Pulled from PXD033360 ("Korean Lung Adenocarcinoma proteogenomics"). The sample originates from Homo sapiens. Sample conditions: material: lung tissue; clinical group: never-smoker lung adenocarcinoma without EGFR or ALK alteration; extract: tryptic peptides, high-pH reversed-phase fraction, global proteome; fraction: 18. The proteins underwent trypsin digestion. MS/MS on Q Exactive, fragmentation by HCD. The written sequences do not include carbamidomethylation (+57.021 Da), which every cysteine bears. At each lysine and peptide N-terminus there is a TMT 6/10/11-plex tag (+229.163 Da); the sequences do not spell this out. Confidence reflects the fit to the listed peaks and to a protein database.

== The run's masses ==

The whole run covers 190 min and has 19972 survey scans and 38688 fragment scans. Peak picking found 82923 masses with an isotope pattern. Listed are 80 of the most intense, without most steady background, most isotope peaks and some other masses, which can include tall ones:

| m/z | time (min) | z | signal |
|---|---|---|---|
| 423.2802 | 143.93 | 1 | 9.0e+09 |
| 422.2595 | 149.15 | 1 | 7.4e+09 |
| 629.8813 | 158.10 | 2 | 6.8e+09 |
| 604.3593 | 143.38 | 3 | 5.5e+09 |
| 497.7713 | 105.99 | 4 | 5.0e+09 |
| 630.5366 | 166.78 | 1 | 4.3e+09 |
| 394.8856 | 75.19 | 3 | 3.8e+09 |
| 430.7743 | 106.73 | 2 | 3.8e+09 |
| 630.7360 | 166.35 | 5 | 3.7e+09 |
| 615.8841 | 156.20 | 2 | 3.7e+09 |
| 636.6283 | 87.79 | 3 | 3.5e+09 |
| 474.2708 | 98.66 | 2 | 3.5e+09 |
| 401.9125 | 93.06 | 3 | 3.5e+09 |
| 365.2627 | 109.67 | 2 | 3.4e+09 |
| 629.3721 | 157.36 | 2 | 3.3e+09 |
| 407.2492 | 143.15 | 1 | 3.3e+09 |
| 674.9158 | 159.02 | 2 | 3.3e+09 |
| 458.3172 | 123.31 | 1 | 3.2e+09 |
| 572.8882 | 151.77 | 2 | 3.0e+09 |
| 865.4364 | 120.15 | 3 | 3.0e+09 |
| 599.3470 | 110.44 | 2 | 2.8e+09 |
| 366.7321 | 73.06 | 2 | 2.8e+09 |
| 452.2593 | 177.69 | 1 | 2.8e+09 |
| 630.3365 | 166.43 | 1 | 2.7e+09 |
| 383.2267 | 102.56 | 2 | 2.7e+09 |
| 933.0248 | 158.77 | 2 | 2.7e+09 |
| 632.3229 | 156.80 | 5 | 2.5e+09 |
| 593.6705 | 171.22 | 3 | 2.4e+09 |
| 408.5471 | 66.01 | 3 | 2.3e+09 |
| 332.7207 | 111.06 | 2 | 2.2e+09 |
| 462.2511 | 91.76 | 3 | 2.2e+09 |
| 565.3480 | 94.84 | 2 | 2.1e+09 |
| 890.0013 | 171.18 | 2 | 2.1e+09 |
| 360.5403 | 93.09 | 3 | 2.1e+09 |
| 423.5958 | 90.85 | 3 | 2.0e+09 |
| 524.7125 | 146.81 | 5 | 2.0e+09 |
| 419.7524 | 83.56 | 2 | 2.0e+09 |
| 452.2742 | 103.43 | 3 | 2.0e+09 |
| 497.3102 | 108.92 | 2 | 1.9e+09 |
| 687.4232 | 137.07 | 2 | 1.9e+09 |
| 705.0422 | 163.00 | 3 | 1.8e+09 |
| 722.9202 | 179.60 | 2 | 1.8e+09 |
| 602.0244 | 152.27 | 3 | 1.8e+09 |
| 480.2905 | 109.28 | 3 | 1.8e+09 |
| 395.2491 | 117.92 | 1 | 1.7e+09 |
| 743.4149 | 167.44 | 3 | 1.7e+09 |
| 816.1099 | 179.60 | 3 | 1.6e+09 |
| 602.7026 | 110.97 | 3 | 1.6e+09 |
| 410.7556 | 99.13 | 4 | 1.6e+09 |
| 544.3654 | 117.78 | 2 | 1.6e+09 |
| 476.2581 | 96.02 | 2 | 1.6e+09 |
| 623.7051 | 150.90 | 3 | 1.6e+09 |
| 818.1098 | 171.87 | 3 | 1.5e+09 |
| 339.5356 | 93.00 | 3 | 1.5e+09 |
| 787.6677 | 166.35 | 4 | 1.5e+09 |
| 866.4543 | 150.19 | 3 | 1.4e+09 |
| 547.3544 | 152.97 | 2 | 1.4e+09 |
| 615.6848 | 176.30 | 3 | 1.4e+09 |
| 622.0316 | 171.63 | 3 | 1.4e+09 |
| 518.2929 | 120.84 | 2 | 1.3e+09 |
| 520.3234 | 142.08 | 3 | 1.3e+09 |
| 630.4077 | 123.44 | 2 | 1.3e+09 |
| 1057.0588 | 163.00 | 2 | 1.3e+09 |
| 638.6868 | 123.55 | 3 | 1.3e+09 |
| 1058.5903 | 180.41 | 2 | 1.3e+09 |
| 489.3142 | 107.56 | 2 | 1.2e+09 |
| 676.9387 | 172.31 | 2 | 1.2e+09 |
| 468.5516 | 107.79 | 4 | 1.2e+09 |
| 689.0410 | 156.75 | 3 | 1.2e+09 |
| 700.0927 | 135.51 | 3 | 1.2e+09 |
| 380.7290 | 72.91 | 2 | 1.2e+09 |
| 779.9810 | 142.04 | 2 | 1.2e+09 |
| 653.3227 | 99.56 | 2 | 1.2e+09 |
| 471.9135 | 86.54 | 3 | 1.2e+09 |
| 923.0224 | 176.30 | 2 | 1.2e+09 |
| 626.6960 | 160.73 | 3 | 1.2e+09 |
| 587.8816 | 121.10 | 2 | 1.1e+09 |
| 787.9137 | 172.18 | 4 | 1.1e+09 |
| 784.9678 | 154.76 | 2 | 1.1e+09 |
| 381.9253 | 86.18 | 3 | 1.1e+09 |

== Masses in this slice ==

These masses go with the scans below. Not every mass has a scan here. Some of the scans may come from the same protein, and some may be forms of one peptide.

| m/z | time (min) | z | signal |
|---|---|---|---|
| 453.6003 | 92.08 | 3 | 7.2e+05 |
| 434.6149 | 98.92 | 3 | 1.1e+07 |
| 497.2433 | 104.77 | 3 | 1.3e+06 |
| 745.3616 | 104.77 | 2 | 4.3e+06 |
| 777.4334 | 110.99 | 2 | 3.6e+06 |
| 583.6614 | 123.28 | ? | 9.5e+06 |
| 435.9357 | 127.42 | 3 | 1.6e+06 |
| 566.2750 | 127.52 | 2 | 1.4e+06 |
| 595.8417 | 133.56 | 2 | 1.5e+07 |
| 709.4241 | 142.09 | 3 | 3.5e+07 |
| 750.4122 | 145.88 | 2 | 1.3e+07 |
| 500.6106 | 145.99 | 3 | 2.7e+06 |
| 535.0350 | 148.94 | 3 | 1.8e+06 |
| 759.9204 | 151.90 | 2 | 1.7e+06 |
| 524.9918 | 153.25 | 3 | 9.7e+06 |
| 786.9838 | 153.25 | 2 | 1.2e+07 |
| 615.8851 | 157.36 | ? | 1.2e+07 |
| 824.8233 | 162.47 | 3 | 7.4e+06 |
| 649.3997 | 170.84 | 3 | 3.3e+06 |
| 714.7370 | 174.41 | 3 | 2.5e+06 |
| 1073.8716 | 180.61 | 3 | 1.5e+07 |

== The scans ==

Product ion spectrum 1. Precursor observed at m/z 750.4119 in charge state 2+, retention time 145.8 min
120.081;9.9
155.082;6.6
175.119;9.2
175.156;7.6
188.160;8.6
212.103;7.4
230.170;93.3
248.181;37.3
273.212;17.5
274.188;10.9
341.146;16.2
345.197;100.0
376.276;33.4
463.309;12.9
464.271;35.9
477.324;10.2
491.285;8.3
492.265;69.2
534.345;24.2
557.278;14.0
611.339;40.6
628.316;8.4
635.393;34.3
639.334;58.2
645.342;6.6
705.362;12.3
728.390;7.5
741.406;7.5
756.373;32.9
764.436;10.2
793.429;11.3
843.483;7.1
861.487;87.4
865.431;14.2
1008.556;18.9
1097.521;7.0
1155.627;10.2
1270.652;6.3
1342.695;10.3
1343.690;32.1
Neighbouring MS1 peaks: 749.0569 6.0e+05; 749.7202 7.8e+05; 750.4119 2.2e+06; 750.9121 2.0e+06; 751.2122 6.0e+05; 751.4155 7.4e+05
Best candidate: DFFPETGTK 99%
From: Tyrosine--tRNA ligase, mitochondrial (YARS2, Q9Y2Z4)
Ions assigned:
120.081;9.9 = imm. F
155.082;6.6 = unassigned
175.119;9.2 = unassigned
175.156;7.6 = unassigned
188.160;8.6 = unassigned
212.103;7.4 = unassigned
230.170;93.3 = cleaved tag
248.181;37.3 = unassigned
273.212;17.5 = unassigned
274.188;10.9 = unassigned
341.146;16.2 = unassigned
345.197;100.0 = b1+
376.276;33.4 = y1+
463.309;12.9 = unassigned
464.271;35.9 = a2+
477.324;10.2 = y2+
491.285;8.3 = unassigned
492.265;69.2 = b2+
534.345;24.2 = y3+
557.278;14.0 = unassigned
611.339;40.6 = a3+
628.316;8.4 = unassigned
635.393;34.3 = y4+
639.334;58.2 = b3+
645.342;6.6 = unassigned
705.362;12.3 = unassigned
728.390;7.5 = unassigned
741.406;7.5 = p-H2O++
756.373;32.9 = unassigned
764.436;10.2 = y5+
793.429;11.3 = unassigned
843.483;7.1 = y6-H2O+
861.487;87.4 = y6+
865.431;14.2 = b5+
1008.556;18.9 = y7+
1097.521;7.0 = unassigned
1155.627;10.2 = y8+
1270.652;6.3 = unassigned
1342.695;10.3 = unassigned
1343.690;32.1 = unassigned

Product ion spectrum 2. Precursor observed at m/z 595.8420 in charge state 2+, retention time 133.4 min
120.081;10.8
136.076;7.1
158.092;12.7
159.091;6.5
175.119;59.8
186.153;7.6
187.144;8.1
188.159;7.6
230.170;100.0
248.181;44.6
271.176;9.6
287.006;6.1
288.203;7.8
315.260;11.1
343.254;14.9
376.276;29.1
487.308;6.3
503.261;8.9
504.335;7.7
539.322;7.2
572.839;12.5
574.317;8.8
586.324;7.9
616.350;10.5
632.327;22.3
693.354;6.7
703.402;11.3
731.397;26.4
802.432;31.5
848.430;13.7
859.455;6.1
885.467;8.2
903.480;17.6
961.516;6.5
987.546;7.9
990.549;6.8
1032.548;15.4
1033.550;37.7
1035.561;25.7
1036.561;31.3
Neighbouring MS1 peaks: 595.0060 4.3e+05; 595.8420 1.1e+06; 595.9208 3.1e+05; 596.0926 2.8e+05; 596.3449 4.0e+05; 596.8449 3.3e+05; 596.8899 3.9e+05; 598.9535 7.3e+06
Best candidate: M[Oxidation]PGTVATLR 90%
From: Transmembrane protein 198 (TMEM198, Q66K66)
Ions assigned:
120.081;10.8 = unassigned
136.076;7.1 = unassigned
158.092;12.7 = y1-NH3+
159.091;6.5 = unassigned
175.119;59.8 = y1+
186.153;7.6 = unassigned
187.144;8.1 = unassigned
188.159;7.6 = unassigned
230.170;100.0 = cleaved tag
248.181;44.6 = unassigned
271.176;9.6 = y2-NH3+
287.006;6.1 = unassigned
288.203;7.8 = y2+
315.260;11.1 = unassigned
343.254;14.9 = unassigned
376.276;29.1 = unassigned
487.308;6.3 = unassigned
503.261;8.9 = unassigned
504.335;7.7 = unassigned
539.322;7.2 = unassigned
572.839;12.5 = unassigned
574.317;8.8 = unassigned
586.324;7.9 = unassigned
616.350;10.5 = unassigned
632.327;22.3 = b4+
693.354;6.7 = unassigned
703.402;11.3 = a5+
731.397;26.4 = b5+
802.432;31.5 = b6+
848.430;13.7 = unassigned
859.455;6.1 = unassigned
885.467;8.2 = b7-H2O+
903.480;17.6 = b7+
961.516;6.5 = unassigned
987.546;7.9 = unassigned
990.549;6.8 = unassigned
1032.548;15.4 = unassigned
1033.550;37.7 = unassigned
1035.561;25.7 = unassigned
1036.561;31.3 = unassigned

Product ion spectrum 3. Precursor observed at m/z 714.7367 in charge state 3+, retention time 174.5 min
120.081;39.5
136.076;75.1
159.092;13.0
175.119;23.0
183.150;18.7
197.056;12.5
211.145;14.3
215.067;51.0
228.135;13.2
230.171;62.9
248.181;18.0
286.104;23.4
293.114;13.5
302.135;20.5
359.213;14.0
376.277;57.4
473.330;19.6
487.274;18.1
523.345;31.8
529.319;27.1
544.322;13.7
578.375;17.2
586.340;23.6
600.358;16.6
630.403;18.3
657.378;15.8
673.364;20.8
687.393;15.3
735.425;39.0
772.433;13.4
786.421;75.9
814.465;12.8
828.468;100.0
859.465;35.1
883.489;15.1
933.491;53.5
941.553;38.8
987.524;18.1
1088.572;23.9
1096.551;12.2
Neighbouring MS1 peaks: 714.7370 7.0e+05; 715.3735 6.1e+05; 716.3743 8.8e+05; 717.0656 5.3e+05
Best candidate: ENLELILTQSVENVGVR 99%
From: Large ribosomal subunit protein bL9m (MRPL9, Q9BYD2)
Ions assigned:
120.081;39.5 = unassigned
136.076;75.1 = unassigned
159.092;13.0 = unassigned
175.119;23.0 = y1+
183.150;18.7 = unassigned
197.056;12.5 = unassigned
211.145;14.3 = unassigned
215.067;51.0 = unassigned
228.135;13.2 = unassigned
230.171;62.9 = cleaved tag
248.181;18.0 = unassigned
286.104;23.4 = unassigned
293.114;13.5 = unassigned
302.135;20.5 = unassigned
359.213;14.0 = b1+
376.277;57.4 = unassigned
473.330;19.6 = unassigned
487.274;18.1 = unassigned
523.345;31.8 = unassigned
529.319;27.1 = unassigned
544.322;13.7 = y5+
578.375;17.2 = unassigned
586.340;23.6 = b3+
600.358;16.6 = unassigned
630.403;18.3 = unassigned
657.378;15.8 = unassigned
673.364;20.8 = y6+
687.393;15.3 = unassigned
735.425;39.0 = unassigned
772.433;13.4 = y7+
786.421;75.9 = unassigned
814.465;12.8 = unassigned
828.468;100.0 = b5+
859.465;35.1 = y8+
883.489;15.1 = y16-H2O++
933.491;53.5 = unassigned
941.553;38.8 = b6+
987.524;18.1 = y9+
1088.572;23.9 = y10+
1096.551;12.2 = unassigned

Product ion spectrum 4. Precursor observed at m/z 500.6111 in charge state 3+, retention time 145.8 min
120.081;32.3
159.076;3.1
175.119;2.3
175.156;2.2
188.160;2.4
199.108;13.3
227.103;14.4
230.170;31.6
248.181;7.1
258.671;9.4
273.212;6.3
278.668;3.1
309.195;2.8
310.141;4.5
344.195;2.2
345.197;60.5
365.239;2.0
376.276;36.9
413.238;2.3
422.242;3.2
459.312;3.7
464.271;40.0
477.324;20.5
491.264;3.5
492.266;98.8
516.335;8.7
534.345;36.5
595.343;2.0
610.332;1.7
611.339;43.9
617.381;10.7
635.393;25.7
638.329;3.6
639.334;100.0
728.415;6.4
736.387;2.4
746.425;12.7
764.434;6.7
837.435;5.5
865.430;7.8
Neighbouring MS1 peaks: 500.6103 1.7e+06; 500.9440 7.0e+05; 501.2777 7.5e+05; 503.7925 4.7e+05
Same neutral mass as scan 1, at another charge and at about the same time. Shared peaks include scan 1's b2+, b3+, b5+, y1+, y2+, y3+, y4+ and y5+.
Best candidate: DFFPETGTK 99%
From: Tyrosine--tRNA ligase, mitochondrial (YARS2, Q9Y2Z4)
Ions assigned:
120.081;32.3 = imm. F
159.076;3.1 = internal TG
175.119;2.3 = unassigned
175.156;2.2 = unassigned
188.160;2.4 = unassigned
199.108;13.3 = internal PE-CO
227.103;14.4 = internal PE
230.170;31.6 = cleaved tag
248.181;7.1 = unassigned
258.671;9.4 = y3-H2O++
273.212;6.3 = unassigned
278.668;3.1 = unassigned
309.195;2.8 = y4-H2O++
310.141;4.5 = unassigned
344.195;2.2 = unassigned
345.197;60.5 = b1+
365.239;2.0 = unassigned
376.276;36.9 = y1+
413.238;2.3 = unassigned
422.242;3.2 = y6-H2O++
459.312;3.7 = y2-H2O+
464.271;40.0 = a2+
477.324;20.5 = y2+
491.264;3.5 = unassigned
492.266;98.8 = b2+
516.335;8.7 = y3-H2O+
534.345;36.5 = y3+
595.343;2.0 = unassigned
610.332;1.7 = unassigned
611.339;43.9 = a3+
617.381;10.7 = y4-H2O+
635.393;25.7 = y4+
638.329;3.6 = unassigned
639.334;100.0 = b3+
728.415;6.4 = unassigned
736.387;2.4 = b4+
746.425;12.7 = y5-H2O+
764.434;6.7 = y5+
837.435;5.5 = a5+
865.430;7.8 = b5+

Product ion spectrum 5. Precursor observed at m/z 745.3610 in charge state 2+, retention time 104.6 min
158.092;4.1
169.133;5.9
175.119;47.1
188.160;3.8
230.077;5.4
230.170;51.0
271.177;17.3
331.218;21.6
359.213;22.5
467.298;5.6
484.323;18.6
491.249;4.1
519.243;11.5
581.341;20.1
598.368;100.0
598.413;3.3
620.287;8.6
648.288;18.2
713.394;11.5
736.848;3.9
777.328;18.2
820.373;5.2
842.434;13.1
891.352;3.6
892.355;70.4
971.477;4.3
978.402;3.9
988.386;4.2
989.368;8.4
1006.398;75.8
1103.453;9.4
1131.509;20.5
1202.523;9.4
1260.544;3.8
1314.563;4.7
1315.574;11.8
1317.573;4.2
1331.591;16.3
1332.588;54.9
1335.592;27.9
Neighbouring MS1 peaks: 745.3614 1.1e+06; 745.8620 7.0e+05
Best candidate: ECEEDNPVIR 99%
From: Kinesin-like protein KIF13B (KIF13B, Q9NQT8)
Ions assigned:
158.092;4.1 = y1-NH3+
169.133;5.9 = unassigned
175.119;47.1 = y1+
188.160;3.8 = unassigned
230.077;5.4 = internal DN
230.170;51.0 = cleaved tag
271.177;17.3 = y2-NH3+
331.218;21.6 = a1+
359.213;22.5 = b1+
467.298;5.6 = y4-NH3+
484.323;18.6 = y4+
491.249;4.1 = a2+
519.243;11.5 = b2+
581.341;20.1 = y5-NH3+
598.368;100.0 = y5+
598.413;3.3 = unassigned
620.287;8.6 = a3+
648.288;18.2 = b3+
713.394;11.5 = y6+
736.848;3.9 = p-NH3++
777.328;18.2 = b4+
820.373;5.2 = unassigned
842.434;13.1 = y7+
891.352;3.6 = unassigned
892.355;70.4 = b5+
971.477;4.3 = y8+
978.402;3.9 = a6+
988.386;4.2 = b6-H2O+
989.368;8.4 = b6-NH3+
1006.398;75.8 = b6+
1103.453;9.4 = b7+
1131.509;20.5 = y9+
1202.523;9.4 = b8+
1260.544;3.8 = unassigned
1314.563;4.7 = unassigned
1315.574;11.8 = unassigned
1317.573;4.2 = unassigned
1331.591;16.3 = unassigned
1332.588;54.9 = unassigned
1335.592;27.9 = unassigned

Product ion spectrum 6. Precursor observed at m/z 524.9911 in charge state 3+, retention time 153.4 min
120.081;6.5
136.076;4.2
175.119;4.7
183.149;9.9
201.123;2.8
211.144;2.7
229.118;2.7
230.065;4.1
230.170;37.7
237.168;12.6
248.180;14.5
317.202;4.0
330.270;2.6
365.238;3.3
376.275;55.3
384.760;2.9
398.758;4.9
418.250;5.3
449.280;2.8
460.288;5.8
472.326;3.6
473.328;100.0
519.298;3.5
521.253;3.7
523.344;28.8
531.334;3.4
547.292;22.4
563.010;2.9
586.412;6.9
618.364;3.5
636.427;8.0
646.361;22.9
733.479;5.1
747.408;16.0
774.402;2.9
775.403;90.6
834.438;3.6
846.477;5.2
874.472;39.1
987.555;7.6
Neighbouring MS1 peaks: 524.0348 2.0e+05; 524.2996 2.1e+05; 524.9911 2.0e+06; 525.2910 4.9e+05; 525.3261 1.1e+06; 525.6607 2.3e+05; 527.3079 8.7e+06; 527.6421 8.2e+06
Best candidate: STEVEVLLPK 99%
From: Serpin B9 (SERPINB9, P50453)
Ions assigned:
120.081;6.5 = unassigned
136.076;4.2 = unassigned
175.119;4.7 = unassigned
183.149;9.9 = internal LP-CO
201.123;2.8 = internal EV-CO
211.144;2.7 = internal LP
229.118;2.7 = internal EV
230.065;4.1 = unassigned
230.170;37.7 = cleaved tag
237.168;12.6 = y2++
248.180;14.5 = unassigned
317.202;4.0 = b1+
330.270;2.6 = unassigned
365.238;3.3 = unassigned
376.275;55.3 = y1+
384.760;2.9 = unassigned
398.758;4.9 = unassigned
418.250;5.3 = b2+
449.280;2.8 = unassigned
460.288;5.8 = unassigned
472.326;3.6 = unassigned
473.328;100.0 = y2+
519.298;3.5 = a3+
521.253;3.7 = unassigned
523.344;28.8 = unassigned
531.334;3.4 = unassigned
547.292;22.4 = b3+
563.010;2.9 = unassigned
586.412;6.9 = y3+
618.364;3.5 = a4+
636.427;8.0 = unassigned
646.361;22.9 = b4+
733.479;5.1 = unassigned
747.408;16.0 = a5+
774.402;2.9 = unassigned
775.403;90.6 = b5+
834.438;3.6 = unassigned
846.477;5.2 = a6+
874.472;39.1 = b6+
987.555;7.6 = b7+

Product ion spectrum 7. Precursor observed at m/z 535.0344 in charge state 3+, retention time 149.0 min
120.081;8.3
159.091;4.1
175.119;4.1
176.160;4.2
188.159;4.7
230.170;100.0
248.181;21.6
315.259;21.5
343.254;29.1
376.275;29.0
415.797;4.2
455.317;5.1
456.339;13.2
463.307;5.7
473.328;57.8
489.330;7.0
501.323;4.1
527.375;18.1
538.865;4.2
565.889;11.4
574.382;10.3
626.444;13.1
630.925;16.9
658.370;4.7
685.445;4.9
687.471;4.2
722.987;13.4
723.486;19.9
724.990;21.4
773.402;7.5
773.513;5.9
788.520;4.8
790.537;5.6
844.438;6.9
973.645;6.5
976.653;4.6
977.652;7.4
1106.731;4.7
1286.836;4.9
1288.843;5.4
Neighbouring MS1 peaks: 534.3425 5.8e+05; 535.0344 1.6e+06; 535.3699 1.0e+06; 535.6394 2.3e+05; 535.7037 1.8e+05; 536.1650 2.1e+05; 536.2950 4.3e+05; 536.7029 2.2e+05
Best candidate: IIAVFKPK 99%
From: Phosphatidylinositol 4-kinase type 2-alpha (PI4K2A, Q9BTU6)
Ions assigned:
120.081;8.3 = imm. F
159.091;4.1 = unassigned
175.119;4.1 = unassigned
176.160;4.2 = unassigned
188.159;4.7 = unassigned
230.170;100.0 = cleaved tag
248.181;21.6 = unassigned
315.259;21.5 = a1+
343.254;29.1 = b1+
376.275;29.0 = y1+
415.797;4.2 = y3++
455.317;5.1 = y2-H2O+
456.339;13.2 = b2+
463.307;5.7 = unassigned
473.328;57.8 = y2+
489.330;7.0 = y4++
501.323;4.1 = unassigned
527.375;18.1 = b3+
538.865;4.2 = y5++
565.889;11.4 = b6++
574.382;10.3 = y6++
626.444;13.1 = b4+
630.925;16.9 = y7++
658.370;4.7 = unassigned
685.445;4.9 = unassigned
687.471;4.2 = unassigned
722.987;13.4 = unassigned
723.486;19.9 = unassigned
724.990;21.4 = unassigned
773.402;7.5 = unassigned
773.513;5.9 = b5+
788.520;4.8 = unassigned
790.537;5.6 = unassigned
844.438;6.9 = unassigned
973.645;6.5 = unassigned
976.653;4.6 = unassigned
977.652;7.4 = y4+
1106.731;4.7 = unassigned
1286.836;4.9 = unassigned
1288.843;5.4 = unassigned

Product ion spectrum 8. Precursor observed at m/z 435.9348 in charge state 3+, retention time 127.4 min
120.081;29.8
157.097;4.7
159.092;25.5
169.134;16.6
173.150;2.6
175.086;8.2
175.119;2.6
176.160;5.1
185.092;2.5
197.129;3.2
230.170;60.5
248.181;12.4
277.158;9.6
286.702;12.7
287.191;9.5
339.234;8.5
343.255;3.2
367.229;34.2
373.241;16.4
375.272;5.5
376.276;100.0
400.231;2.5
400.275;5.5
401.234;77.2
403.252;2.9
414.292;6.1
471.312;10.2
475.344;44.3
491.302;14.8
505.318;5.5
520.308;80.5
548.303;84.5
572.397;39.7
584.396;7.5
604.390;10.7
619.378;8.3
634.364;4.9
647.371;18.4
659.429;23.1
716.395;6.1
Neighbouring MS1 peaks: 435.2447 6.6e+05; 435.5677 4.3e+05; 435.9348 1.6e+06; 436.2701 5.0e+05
Best candidate: GNFVSPVK 99%
From: Pro-cathepsin H (CTSH, P09668)
Ions assigned:
120.081;29.8 = imm. F
157.097;4.7 = internal SP-CO
159.092;25.5 = unassigned
169.134;16.6 = internal PV-CO
173.150;2.6 = unassigned
175.086;8.2 = unassigned
175.119;2.6 = unassigned
176.160;5.1 = unassigned
185.092;2.5 = internal SP
197.129;3.2 = internal PV
230.170;60.5 = cleaved tag
248.181;12.4 = unassigned
277.158;9.6 = unassigned
286.702;12.7 = y3++
287.191;9.5 = b1+
339.234;8.5 = unassigned
343.255;3.2 = unassigned
367.229;34.2 = unassigned
373.241;16.4 = a2+
375.272;5.5 = unassigned
376.276;100.0 = y1+
400.231;2.5 = unassigned
400.275;5.5 = unassigned
401.234;77.2 = b2+
403.252;2.9 = unassigned
414.292;6.1 = unassigned
471.312;10.2 = unassigned
475.344;44.3 = y2+
491.302;14.8 = unassigned
505.318;5.5 = unassigned
520.308;80.5 = a3+
548.303;84.5 = b3+
572.397;39.7 = y3+
584.396;7.5 = unassigned
604.390;10.7 = unassigned
619.378;8.3 = a4+
634.364;4.9 = unassigned
647.371;18.4 = b4+
659.429;23.1 = y4+
716.395;6.1 = b5-H2O+

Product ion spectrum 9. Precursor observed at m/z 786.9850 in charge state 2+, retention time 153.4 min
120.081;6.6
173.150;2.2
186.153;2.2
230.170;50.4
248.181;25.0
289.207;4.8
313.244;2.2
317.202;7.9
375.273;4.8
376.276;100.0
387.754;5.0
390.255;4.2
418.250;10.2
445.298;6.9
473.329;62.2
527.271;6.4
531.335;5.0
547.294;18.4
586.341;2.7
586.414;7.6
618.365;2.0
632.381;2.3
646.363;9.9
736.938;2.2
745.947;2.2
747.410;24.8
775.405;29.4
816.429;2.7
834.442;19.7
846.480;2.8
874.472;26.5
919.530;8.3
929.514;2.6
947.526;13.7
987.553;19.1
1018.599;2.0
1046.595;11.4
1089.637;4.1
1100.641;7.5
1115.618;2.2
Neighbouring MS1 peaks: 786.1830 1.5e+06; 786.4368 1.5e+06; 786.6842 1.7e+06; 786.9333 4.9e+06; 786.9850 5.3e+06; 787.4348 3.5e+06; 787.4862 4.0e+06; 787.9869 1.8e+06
Same neutral mass as scan 6, in a different charge state and at about the same time. The peaks in common include scan 6's b3+, b4+, b5+, b6+, b7+, y1+, y2+ and y3+.
Best candidate: STEVEVLLPK 99%
From: Serpin B9 (SERPINB9, P50453)
Ions assigned:
120.081;6.6 = unassigned
173.150;2.2 = unassigned
186.153;2.2 = unassigned
230.170;50.4 = cleaved tag
248.181;25.0 = unassigned
289.207;4.8 = a1+
313.244;2.2 = unassigned
317.202;7.9 = b1+
375.273;4.8 = unassigned
376.276;100.0 = y1+
387.754;5.0 = unassigned
390.255;4.2 = a2+
418.250;10.2 = b2+
445.298;6.9 = unassigned
473.329;62.2 = y2+
527.271;6.4 = unassigned
531.335;5.0 = unassigned
547.294;18.4 = b3+
586.341;2.7 = unassigned
586.414;7.6 = y3+
618.365;2.0 = a4+
632.381;2.3 = unassigned
646.363;9.9 = b4+
736.938;2.2 = unassigned
745.947;2.2 = unassigned
747.410;24.8 = a5+
775.405;29.4 = b5+
816.429;2.7 = unassigned
834.442;19.7 = unassigned
846.480;2.8 = a6+
874.472;26.5 = b6+
919.530;8.3 = unassigned
929.514;2.6 = unassigned
947.526;13.7 = unassigned
987.553;19.1 = b7+
1018.599;2.0 = unassigned
1046.595;11.4 = unassigned
1089.637;4.1 = unassigned
1100.641;7.5 = b8+
1115.618;2.2 = unassigned

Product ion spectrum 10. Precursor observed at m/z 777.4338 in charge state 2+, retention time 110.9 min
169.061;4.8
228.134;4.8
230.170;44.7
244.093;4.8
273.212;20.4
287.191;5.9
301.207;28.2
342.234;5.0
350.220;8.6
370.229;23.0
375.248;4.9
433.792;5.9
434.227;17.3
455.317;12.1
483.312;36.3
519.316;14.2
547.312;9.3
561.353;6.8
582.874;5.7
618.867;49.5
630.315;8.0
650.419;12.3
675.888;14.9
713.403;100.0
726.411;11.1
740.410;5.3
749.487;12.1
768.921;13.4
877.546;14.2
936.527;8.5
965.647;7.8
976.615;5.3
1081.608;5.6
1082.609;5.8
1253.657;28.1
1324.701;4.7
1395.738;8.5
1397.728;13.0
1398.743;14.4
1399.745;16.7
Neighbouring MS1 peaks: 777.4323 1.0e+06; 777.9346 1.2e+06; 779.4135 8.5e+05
Best candidate: no peptide assigned

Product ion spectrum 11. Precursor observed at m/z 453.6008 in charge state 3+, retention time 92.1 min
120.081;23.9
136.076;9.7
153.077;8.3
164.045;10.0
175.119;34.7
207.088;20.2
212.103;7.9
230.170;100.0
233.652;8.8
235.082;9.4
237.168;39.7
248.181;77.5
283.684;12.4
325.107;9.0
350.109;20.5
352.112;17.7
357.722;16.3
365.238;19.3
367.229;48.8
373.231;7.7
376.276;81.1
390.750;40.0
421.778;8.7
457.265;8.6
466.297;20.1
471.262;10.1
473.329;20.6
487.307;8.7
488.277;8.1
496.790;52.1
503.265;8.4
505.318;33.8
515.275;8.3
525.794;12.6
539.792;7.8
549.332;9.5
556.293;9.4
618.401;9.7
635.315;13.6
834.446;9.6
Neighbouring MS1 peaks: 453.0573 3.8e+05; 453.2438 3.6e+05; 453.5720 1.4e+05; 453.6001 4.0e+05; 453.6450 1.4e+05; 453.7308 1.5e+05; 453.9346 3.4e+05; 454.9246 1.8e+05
Best candidate: HVM[Oxidation]QLEK 99%
From: AT-rich interactive domain-containing protein 2 (ARID2, Q68CP9)
Ions assigned:
120.081;23.9 = unassigned
136.076;9.7 = unassigned
153.077;8.3 = unassigned
164.045;10.0 = unassigned
175.119;34.7 = unassigned
207.088;20.2 = unassigned
212.103;7.9 = unassigned
230.170;100.0 = cleaved tag
233.652;8.8 = b2++
235.082;9.4 = unassigned
237.168;39.7 = unassigned
248.181;77.5 = unassigned
283.684;12.4 = unassigned
325.107;9.0 = unassigned
350.109;20.5 = unassigned
352.112;17.7 = unassigned
357.722;16.3 = unassigned
365.238;19.3 = unassigned
367.229;48.8 = b1+
373.231;7.7 = unassigned
376.276;81.1 = y1+
390.750;40.0 = unassigned
421.778;8.7 = unassigned
457.265;8.6 = unassigned
466.297;20.1 = b2+
471.262;10.1 = unassigned
473.329;20.6 = unassigned
487.307;8.7 = y2-H2O+
488.277;8.1 = y6-NH3++
496.790;52.1 = y6++
503.265;8.4 = unassigned
505.318;33.8 = y2+
515.275;8.3 = unassigned
525.794;12.6 = unassigned
539.792;7.8 = unassigned
549.332;9.5 = b3-CH4SO+
556.293;9.4 = unassigned
618.401;9.7 = y3+
635.315;13.6 = unassigned
834.446;9.6 = unassigned

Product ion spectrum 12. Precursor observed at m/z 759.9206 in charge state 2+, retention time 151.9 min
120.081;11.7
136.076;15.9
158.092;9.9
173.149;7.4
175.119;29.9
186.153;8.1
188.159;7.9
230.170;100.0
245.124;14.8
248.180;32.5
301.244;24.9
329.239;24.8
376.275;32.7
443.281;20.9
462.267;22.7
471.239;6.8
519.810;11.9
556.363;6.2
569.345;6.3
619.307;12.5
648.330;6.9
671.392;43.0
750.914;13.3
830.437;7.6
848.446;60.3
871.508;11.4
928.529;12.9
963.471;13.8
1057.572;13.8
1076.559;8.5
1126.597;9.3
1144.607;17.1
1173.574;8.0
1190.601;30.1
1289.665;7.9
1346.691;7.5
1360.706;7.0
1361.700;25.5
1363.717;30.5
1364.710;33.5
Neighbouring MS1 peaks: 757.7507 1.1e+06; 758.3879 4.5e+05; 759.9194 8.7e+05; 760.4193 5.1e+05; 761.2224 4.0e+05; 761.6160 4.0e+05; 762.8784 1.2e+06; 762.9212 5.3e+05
Best candidate: VNLDSLGESISR 99%
From: Guanylate cyclase soluble subunit alpha-2 (GUCY1A2, P33402)
Ions assigned:
120.081;11.7 = unassigned
136.076;15.9 = unassigned
158.092;9.9 = y1-NH3+
173.149;7.4 = unassigned
175.119;29.9 = y1+
186.153;8.1 = unassigned
188.159;7.9 = unassigned
230.170;100.0 = cleaved tag
245.124;14.8 = y2-NH3+
248.180;32.5 = unassigned
301.244;24.9 = a1+
329.239;24.8 = b1+
376.275;32.7 = unassigned
443.281;20.9 = b2+
462.267;22.7 = y4+
471.239;6.8 = unassigned
519.810;11.9 = unassigned
556.363;6.2 = b3+
569.345;6.3 = unassigned
619.307;12.5 = unassigned
648.330;6.9 = y6+
671.392;43.0 = b4+
750.914;13.3 = p-H2O++
830.437;7.6 = y8-H2O+
848.446;60.3 = y8+
871.508;11.4 = b6+
928.529;12.9 = b7+
963.471;13.8 = y9+
1057.572;13.8 = b8+
1076.559;8.5 = y10+
1126.597;9.3 = b9-H2O+
1144.607;17.1 = b9+
1173.574;8.0 = y11-NH3+
1190.601;30.1 = y11+
1289.665;7.9 = unassigned
1346.691;7.5 = unassigned
1360.706;7.0 = unassigned
1361.700;25.5 = unassigned
1363.717;30.5 = unassigned
1364.710;33.5 = unassigned

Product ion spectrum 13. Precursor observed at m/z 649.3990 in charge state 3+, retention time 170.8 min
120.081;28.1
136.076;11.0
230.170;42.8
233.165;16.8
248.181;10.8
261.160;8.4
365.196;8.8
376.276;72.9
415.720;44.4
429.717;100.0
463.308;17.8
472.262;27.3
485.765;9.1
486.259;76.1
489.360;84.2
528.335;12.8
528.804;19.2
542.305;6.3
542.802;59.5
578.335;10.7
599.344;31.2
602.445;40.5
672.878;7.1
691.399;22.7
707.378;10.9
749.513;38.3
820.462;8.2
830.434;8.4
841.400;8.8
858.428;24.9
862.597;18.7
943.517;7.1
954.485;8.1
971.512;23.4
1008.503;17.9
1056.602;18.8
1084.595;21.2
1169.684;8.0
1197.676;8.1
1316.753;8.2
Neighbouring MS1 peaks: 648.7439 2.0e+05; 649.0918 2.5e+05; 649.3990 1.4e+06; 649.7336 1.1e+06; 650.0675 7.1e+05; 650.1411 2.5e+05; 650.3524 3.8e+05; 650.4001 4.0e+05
Best candidate: RDNNELLLFILK 99%
From: DNA replication licensing factor MCM2 (MCM2, P49736)
Ions assigned:
120.081;28.1 = imm. F
136.076;11.0 = unassigned
230.170;42.8 = cleaved tag
233.165;16.8 = internal LF-CO
248.181;10.8 = unassigned
261.160;8.4 = internal LF
365.196;8.8 = b4++
376.276;72.9 = y1+
415.720;44.4 = unassigned
429.717;100.0 = b5++
463.308;17.8 = unassigned
472.262;27.3 = unassigned
485.765;9.1 = unassigned
486.259;76.1 = b6++
489.360;84.2 = y2+
528.335;12.8 = unassigned
528.804;19.2 = unassigned
542.305;6.3 = unassigned
542.802;59.5 = b7++
578.335;10.7 = unassigned
599.344;31.2 = b8++
602.445;40.5 = y3+
672.878;7.1 = b9++
691.399;22.7 = unassigned
707.378;10.9 = unassigned
749.513;38.3 = y4+
820.462;8.2 = unassigned
830.434;8.4 = a5+
841.400;8.8 = b5-NH3+
858.428;24.9 = b5+
862.597;18.7 = y5+
943.517;7.1 = a6+
954.485;8.1 = b6-NH3+
971.512;23.4 = b6+
1008.503;17.9 = unassigned
1056.602;18.8 = a7+
1084.595;21.2 = b7+
1169.684;8.0 = a8+
1197.676;8.1 = b8+
1316.753;8.2 = unassigned

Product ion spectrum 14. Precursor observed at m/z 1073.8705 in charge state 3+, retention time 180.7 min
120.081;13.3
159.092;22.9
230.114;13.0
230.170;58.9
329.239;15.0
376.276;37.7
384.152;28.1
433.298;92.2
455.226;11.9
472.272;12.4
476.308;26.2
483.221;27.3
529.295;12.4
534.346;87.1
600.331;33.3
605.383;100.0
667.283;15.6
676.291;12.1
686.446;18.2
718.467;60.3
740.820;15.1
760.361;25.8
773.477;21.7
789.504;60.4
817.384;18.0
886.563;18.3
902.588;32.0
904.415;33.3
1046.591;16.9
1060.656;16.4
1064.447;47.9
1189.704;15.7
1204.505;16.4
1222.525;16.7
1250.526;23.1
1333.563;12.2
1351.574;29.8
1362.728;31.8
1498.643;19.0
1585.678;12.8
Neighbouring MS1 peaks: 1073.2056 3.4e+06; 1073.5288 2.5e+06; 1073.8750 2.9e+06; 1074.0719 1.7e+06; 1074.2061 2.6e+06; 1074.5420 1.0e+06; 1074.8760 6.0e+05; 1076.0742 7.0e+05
Best candidate: NQGACGSCWTFSTTGALESAIAIATGK via the M+2 peak 99%
From: Pro-cathepsin H (CTSH, P09668)
Ions assigned:
120.081;13.3 = imm. F
159.092;22.9 = imm. W
230.114;13.0 = internal TGA
230.170;58.9 = cleaved tag
329.239;15.0 = unassigned
376.276;37.7 = y1+
384.152;28.1 = unassigned
433.298;92.2 = y2+
455.226;11.9 = unassigned
472.272;12.4 = b2+
476.308;26.2 = unassigned
483.221;27.3 = unassigned
529.295;12.4 = b3+
534.346;87.1 = y3+
600.331;33.3 = b4+
605.383;100.0 = y4+
667.283;15.6 = unassigned
676.291;12.1 = unassigned
686.446;18.2 = unassigned
718.467;60.3 = y5+
740.820;15.1 = unassigned
760.361;25.8 = b5+
773.477;21.7 = unassigned
789.504;60.4 = y6+
817.384;18.0 = b6+
886.563;18.3 = unassigned
902.588;32.0 = y7+
904.415;33.3 = b7+
1046.591;16.9 = unassigned
1060.656;16.4 = y9+
1064.447;47.9 = b8+
1189.704;15.7 = y10+
1204.505;16.4 = unassigned
1222.525;16.7 = a9+
1250.526;23.1 = b9+
1333.563;12.2 = b10-H2O+
1351.574;29.8 = b10+
1362.728;31.8 = unassigned
1498.643;19.0 = b11+
1585.678;12.8 = b12+

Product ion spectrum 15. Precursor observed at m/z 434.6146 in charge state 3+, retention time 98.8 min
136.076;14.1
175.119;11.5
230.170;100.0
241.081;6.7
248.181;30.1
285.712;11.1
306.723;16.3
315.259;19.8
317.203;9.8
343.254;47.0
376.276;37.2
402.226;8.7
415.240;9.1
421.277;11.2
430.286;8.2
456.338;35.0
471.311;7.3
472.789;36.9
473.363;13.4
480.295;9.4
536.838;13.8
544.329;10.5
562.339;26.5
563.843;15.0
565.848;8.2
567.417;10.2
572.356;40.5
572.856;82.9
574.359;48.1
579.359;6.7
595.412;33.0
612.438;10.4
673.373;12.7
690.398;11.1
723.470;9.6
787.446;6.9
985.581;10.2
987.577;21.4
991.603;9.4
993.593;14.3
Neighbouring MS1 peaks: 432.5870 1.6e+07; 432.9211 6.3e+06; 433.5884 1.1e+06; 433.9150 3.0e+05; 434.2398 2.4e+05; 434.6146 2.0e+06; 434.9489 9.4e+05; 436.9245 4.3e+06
Best candidate: LLRQEGK 95%
From: Large ribosomal subunit protein bL9m (MRPL9, Q9BYD2)
Ions assigned:
136.076;14.1 = unassigned
175.119;11.5 = unassigned
230.170;100.0 = cleaved tag
241.081;6.7 = unassigned
248.181;30.1 = unassigned
285.712;11.1 = unassigned
306.723;16.3 = b3++
315.259;19.8 = a1+
317.203;9.8 = unassigned
343.254;47.0 = b1+
376.276;37.2 = y1+
402.226;8.7 = unassigned
415.240;9.1 = y5-NH3++
421.277;11.2 = unassigned
430.286;8.2 = unassigned
456.338;35.0 = b2+
471.311;7.3 = unassigned
472.789;36.9 = unassigned
473.363;13.4 = unassigned
480.295;9.4 = y6++
536.838;13.8 = unassigned
544.329;10.5 = y3-H2O+
562.339;26.5 = y3+
563.843;15.0 = unassigned
565.848;8.2 = unassigned
567.417;10.2 = unassigned
572.356;40.5 = unassigned
572.856;82.9 = unassigned
574.359;48.1 = unassigned
579.359;6.7 = unassigned
595.412;33.0 = b3-NH3+
612.438;10.4 = b3+
673.373;12.7 = y4-NH3+
690.398;11.1 = y4+
723.470;9.6 = b4-NH3+
787.446;6.9 = unassigned
985.581;10.2 = unassigned
987.577;21.4 = unassigned
991.603;9.4 = unassigned
993.593;14.3 = unassigned

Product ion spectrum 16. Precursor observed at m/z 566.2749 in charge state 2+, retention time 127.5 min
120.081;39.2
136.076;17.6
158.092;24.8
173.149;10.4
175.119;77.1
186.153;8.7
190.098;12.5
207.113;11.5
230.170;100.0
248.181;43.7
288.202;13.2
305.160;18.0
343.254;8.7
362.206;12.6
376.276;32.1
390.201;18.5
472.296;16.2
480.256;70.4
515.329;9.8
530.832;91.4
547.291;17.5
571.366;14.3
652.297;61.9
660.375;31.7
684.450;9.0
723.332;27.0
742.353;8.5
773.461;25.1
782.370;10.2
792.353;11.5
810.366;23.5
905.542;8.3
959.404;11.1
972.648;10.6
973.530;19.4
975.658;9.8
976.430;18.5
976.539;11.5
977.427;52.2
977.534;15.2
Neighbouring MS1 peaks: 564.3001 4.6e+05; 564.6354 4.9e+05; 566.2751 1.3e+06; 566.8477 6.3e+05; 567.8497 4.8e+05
Best candidate: CFDASFR 99%
From: Ectonucleotide pyrophosphatase/phosphodiesterase family member 3 (ENPP3, O14638)
Ions assigned:
120.081;39.2 = imm. F
136.076;17.6 = unassigned
158.092;24.8 = y1-NH3+
173.149;10.4 = unassigned
175.119;77.1 = y1+
186.153;8.7 = unassigned
190.098;12.5 = unassigned
207.113;11.5 = unassigned
230.170;100.0 = cleaved tag
248.181;43.7 = unassigned
288.202;13.2 = unassigned
305.160;18.0 = y2-NH3+
343.254;8.7 = unassigned
362.206;12.6 = a1+
376.276;32.1 = unassigned
390.201;18.5 = b1+
472.296;16.2 = unassigned
480.256;70.4 = y4+
515.329;9.8 = unassigned
530.832;91.4 = unassigned
547.291;17.5 = unassigned
571.366;14.3 = unassigned
652.297;61.9 = b3+
660.375;31.7 = unassigned
684.450;9.0 = unassigned
723.332;27.0 = b4+
742.353;8.5 = y6+
773.461;25.1 = unassigned
782.370;10.2 = a5+
792.353;11.5 = b5-H2O+
810.366;23.5 = b5+
905.542;8.3 = unassigned
959.404;11.1 = unassigned
972.648;10.6 = unassigned
973.530;19.4 = unassigned
975.658;9.8 = unassigned
976.430;18.5 = unassigned
976.539;11.5 = unassigned
977.427;52.2 = unassigned
977.534;15.2 = unassigned

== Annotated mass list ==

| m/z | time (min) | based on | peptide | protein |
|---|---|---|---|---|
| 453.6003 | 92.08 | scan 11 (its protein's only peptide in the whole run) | HVM[Oxidation]QLEK | ARID2 (rests on one peptide) |
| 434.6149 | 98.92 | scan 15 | LLRQEGK | MRPL9 |
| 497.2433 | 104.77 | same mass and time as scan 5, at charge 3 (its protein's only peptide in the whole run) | ECEEDNPVIR | KIF13B (rests on one peptide) |
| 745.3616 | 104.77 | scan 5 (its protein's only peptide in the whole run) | ECEEDNPVIR | KIF13B (rests on one peptide) |
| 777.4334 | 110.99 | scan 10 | no label | - |
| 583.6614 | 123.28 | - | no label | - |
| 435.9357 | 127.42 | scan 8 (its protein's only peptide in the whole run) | GNFVSPVK | CTSH (rests on one peptide) |
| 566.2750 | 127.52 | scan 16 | CFDASFR | ENPP3 |
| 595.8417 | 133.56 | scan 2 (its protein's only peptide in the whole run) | M[Oxidation]PGTVATLR | TMEM198 (rests on one peptide) |
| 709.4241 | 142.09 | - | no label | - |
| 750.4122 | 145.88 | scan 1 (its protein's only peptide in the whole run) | DFFPETGTK | YARS2 (rests on one peptide) |
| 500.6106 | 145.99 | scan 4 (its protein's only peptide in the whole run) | DFFPETGTK | YARS2 (rests on one peptide) |
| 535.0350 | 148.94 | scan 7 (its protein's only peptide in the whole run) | IIAVFKPK | PI4K2A (rests on one peptide) |
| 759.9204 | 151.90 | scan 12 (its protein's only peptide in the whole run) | VNLDSLGESISR | GUCY1A2 (rests on one peptide) |
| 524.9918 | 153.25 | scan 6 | STEVEVLLPK | SERPINB9 |
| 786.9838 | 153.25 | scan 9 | STEVEVLLPK | SERPINB9 |
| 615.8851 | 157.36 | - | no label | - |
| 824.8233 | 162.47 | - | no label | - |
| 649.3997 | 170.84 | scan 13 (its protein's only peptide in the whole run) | RDNNELLLFILK | MCM2 (rests on one peptide) |
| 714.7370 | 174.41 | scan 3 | ENLELILTQSVENVGVR | MRPL9 |
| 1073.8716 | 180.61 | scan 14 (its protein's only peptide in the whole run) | NQGACGSCWTFSTTGALESAIAIATGK via the M+2 peak | CTSH (rests on one peptide) |

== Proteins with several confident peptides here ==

- Scans 3 and 15: 2 peptides of Large ribosomal subunit protein bL9m (MRPL9, Q9BYD2). These scans cover residues 92-108 and 145-151 of its 267 residues.
- Scans 8 and 14: 2 peptides of Pro-cathepsin H (CTSH, P09668). These scans cover residues 126-160 of its 335 residues.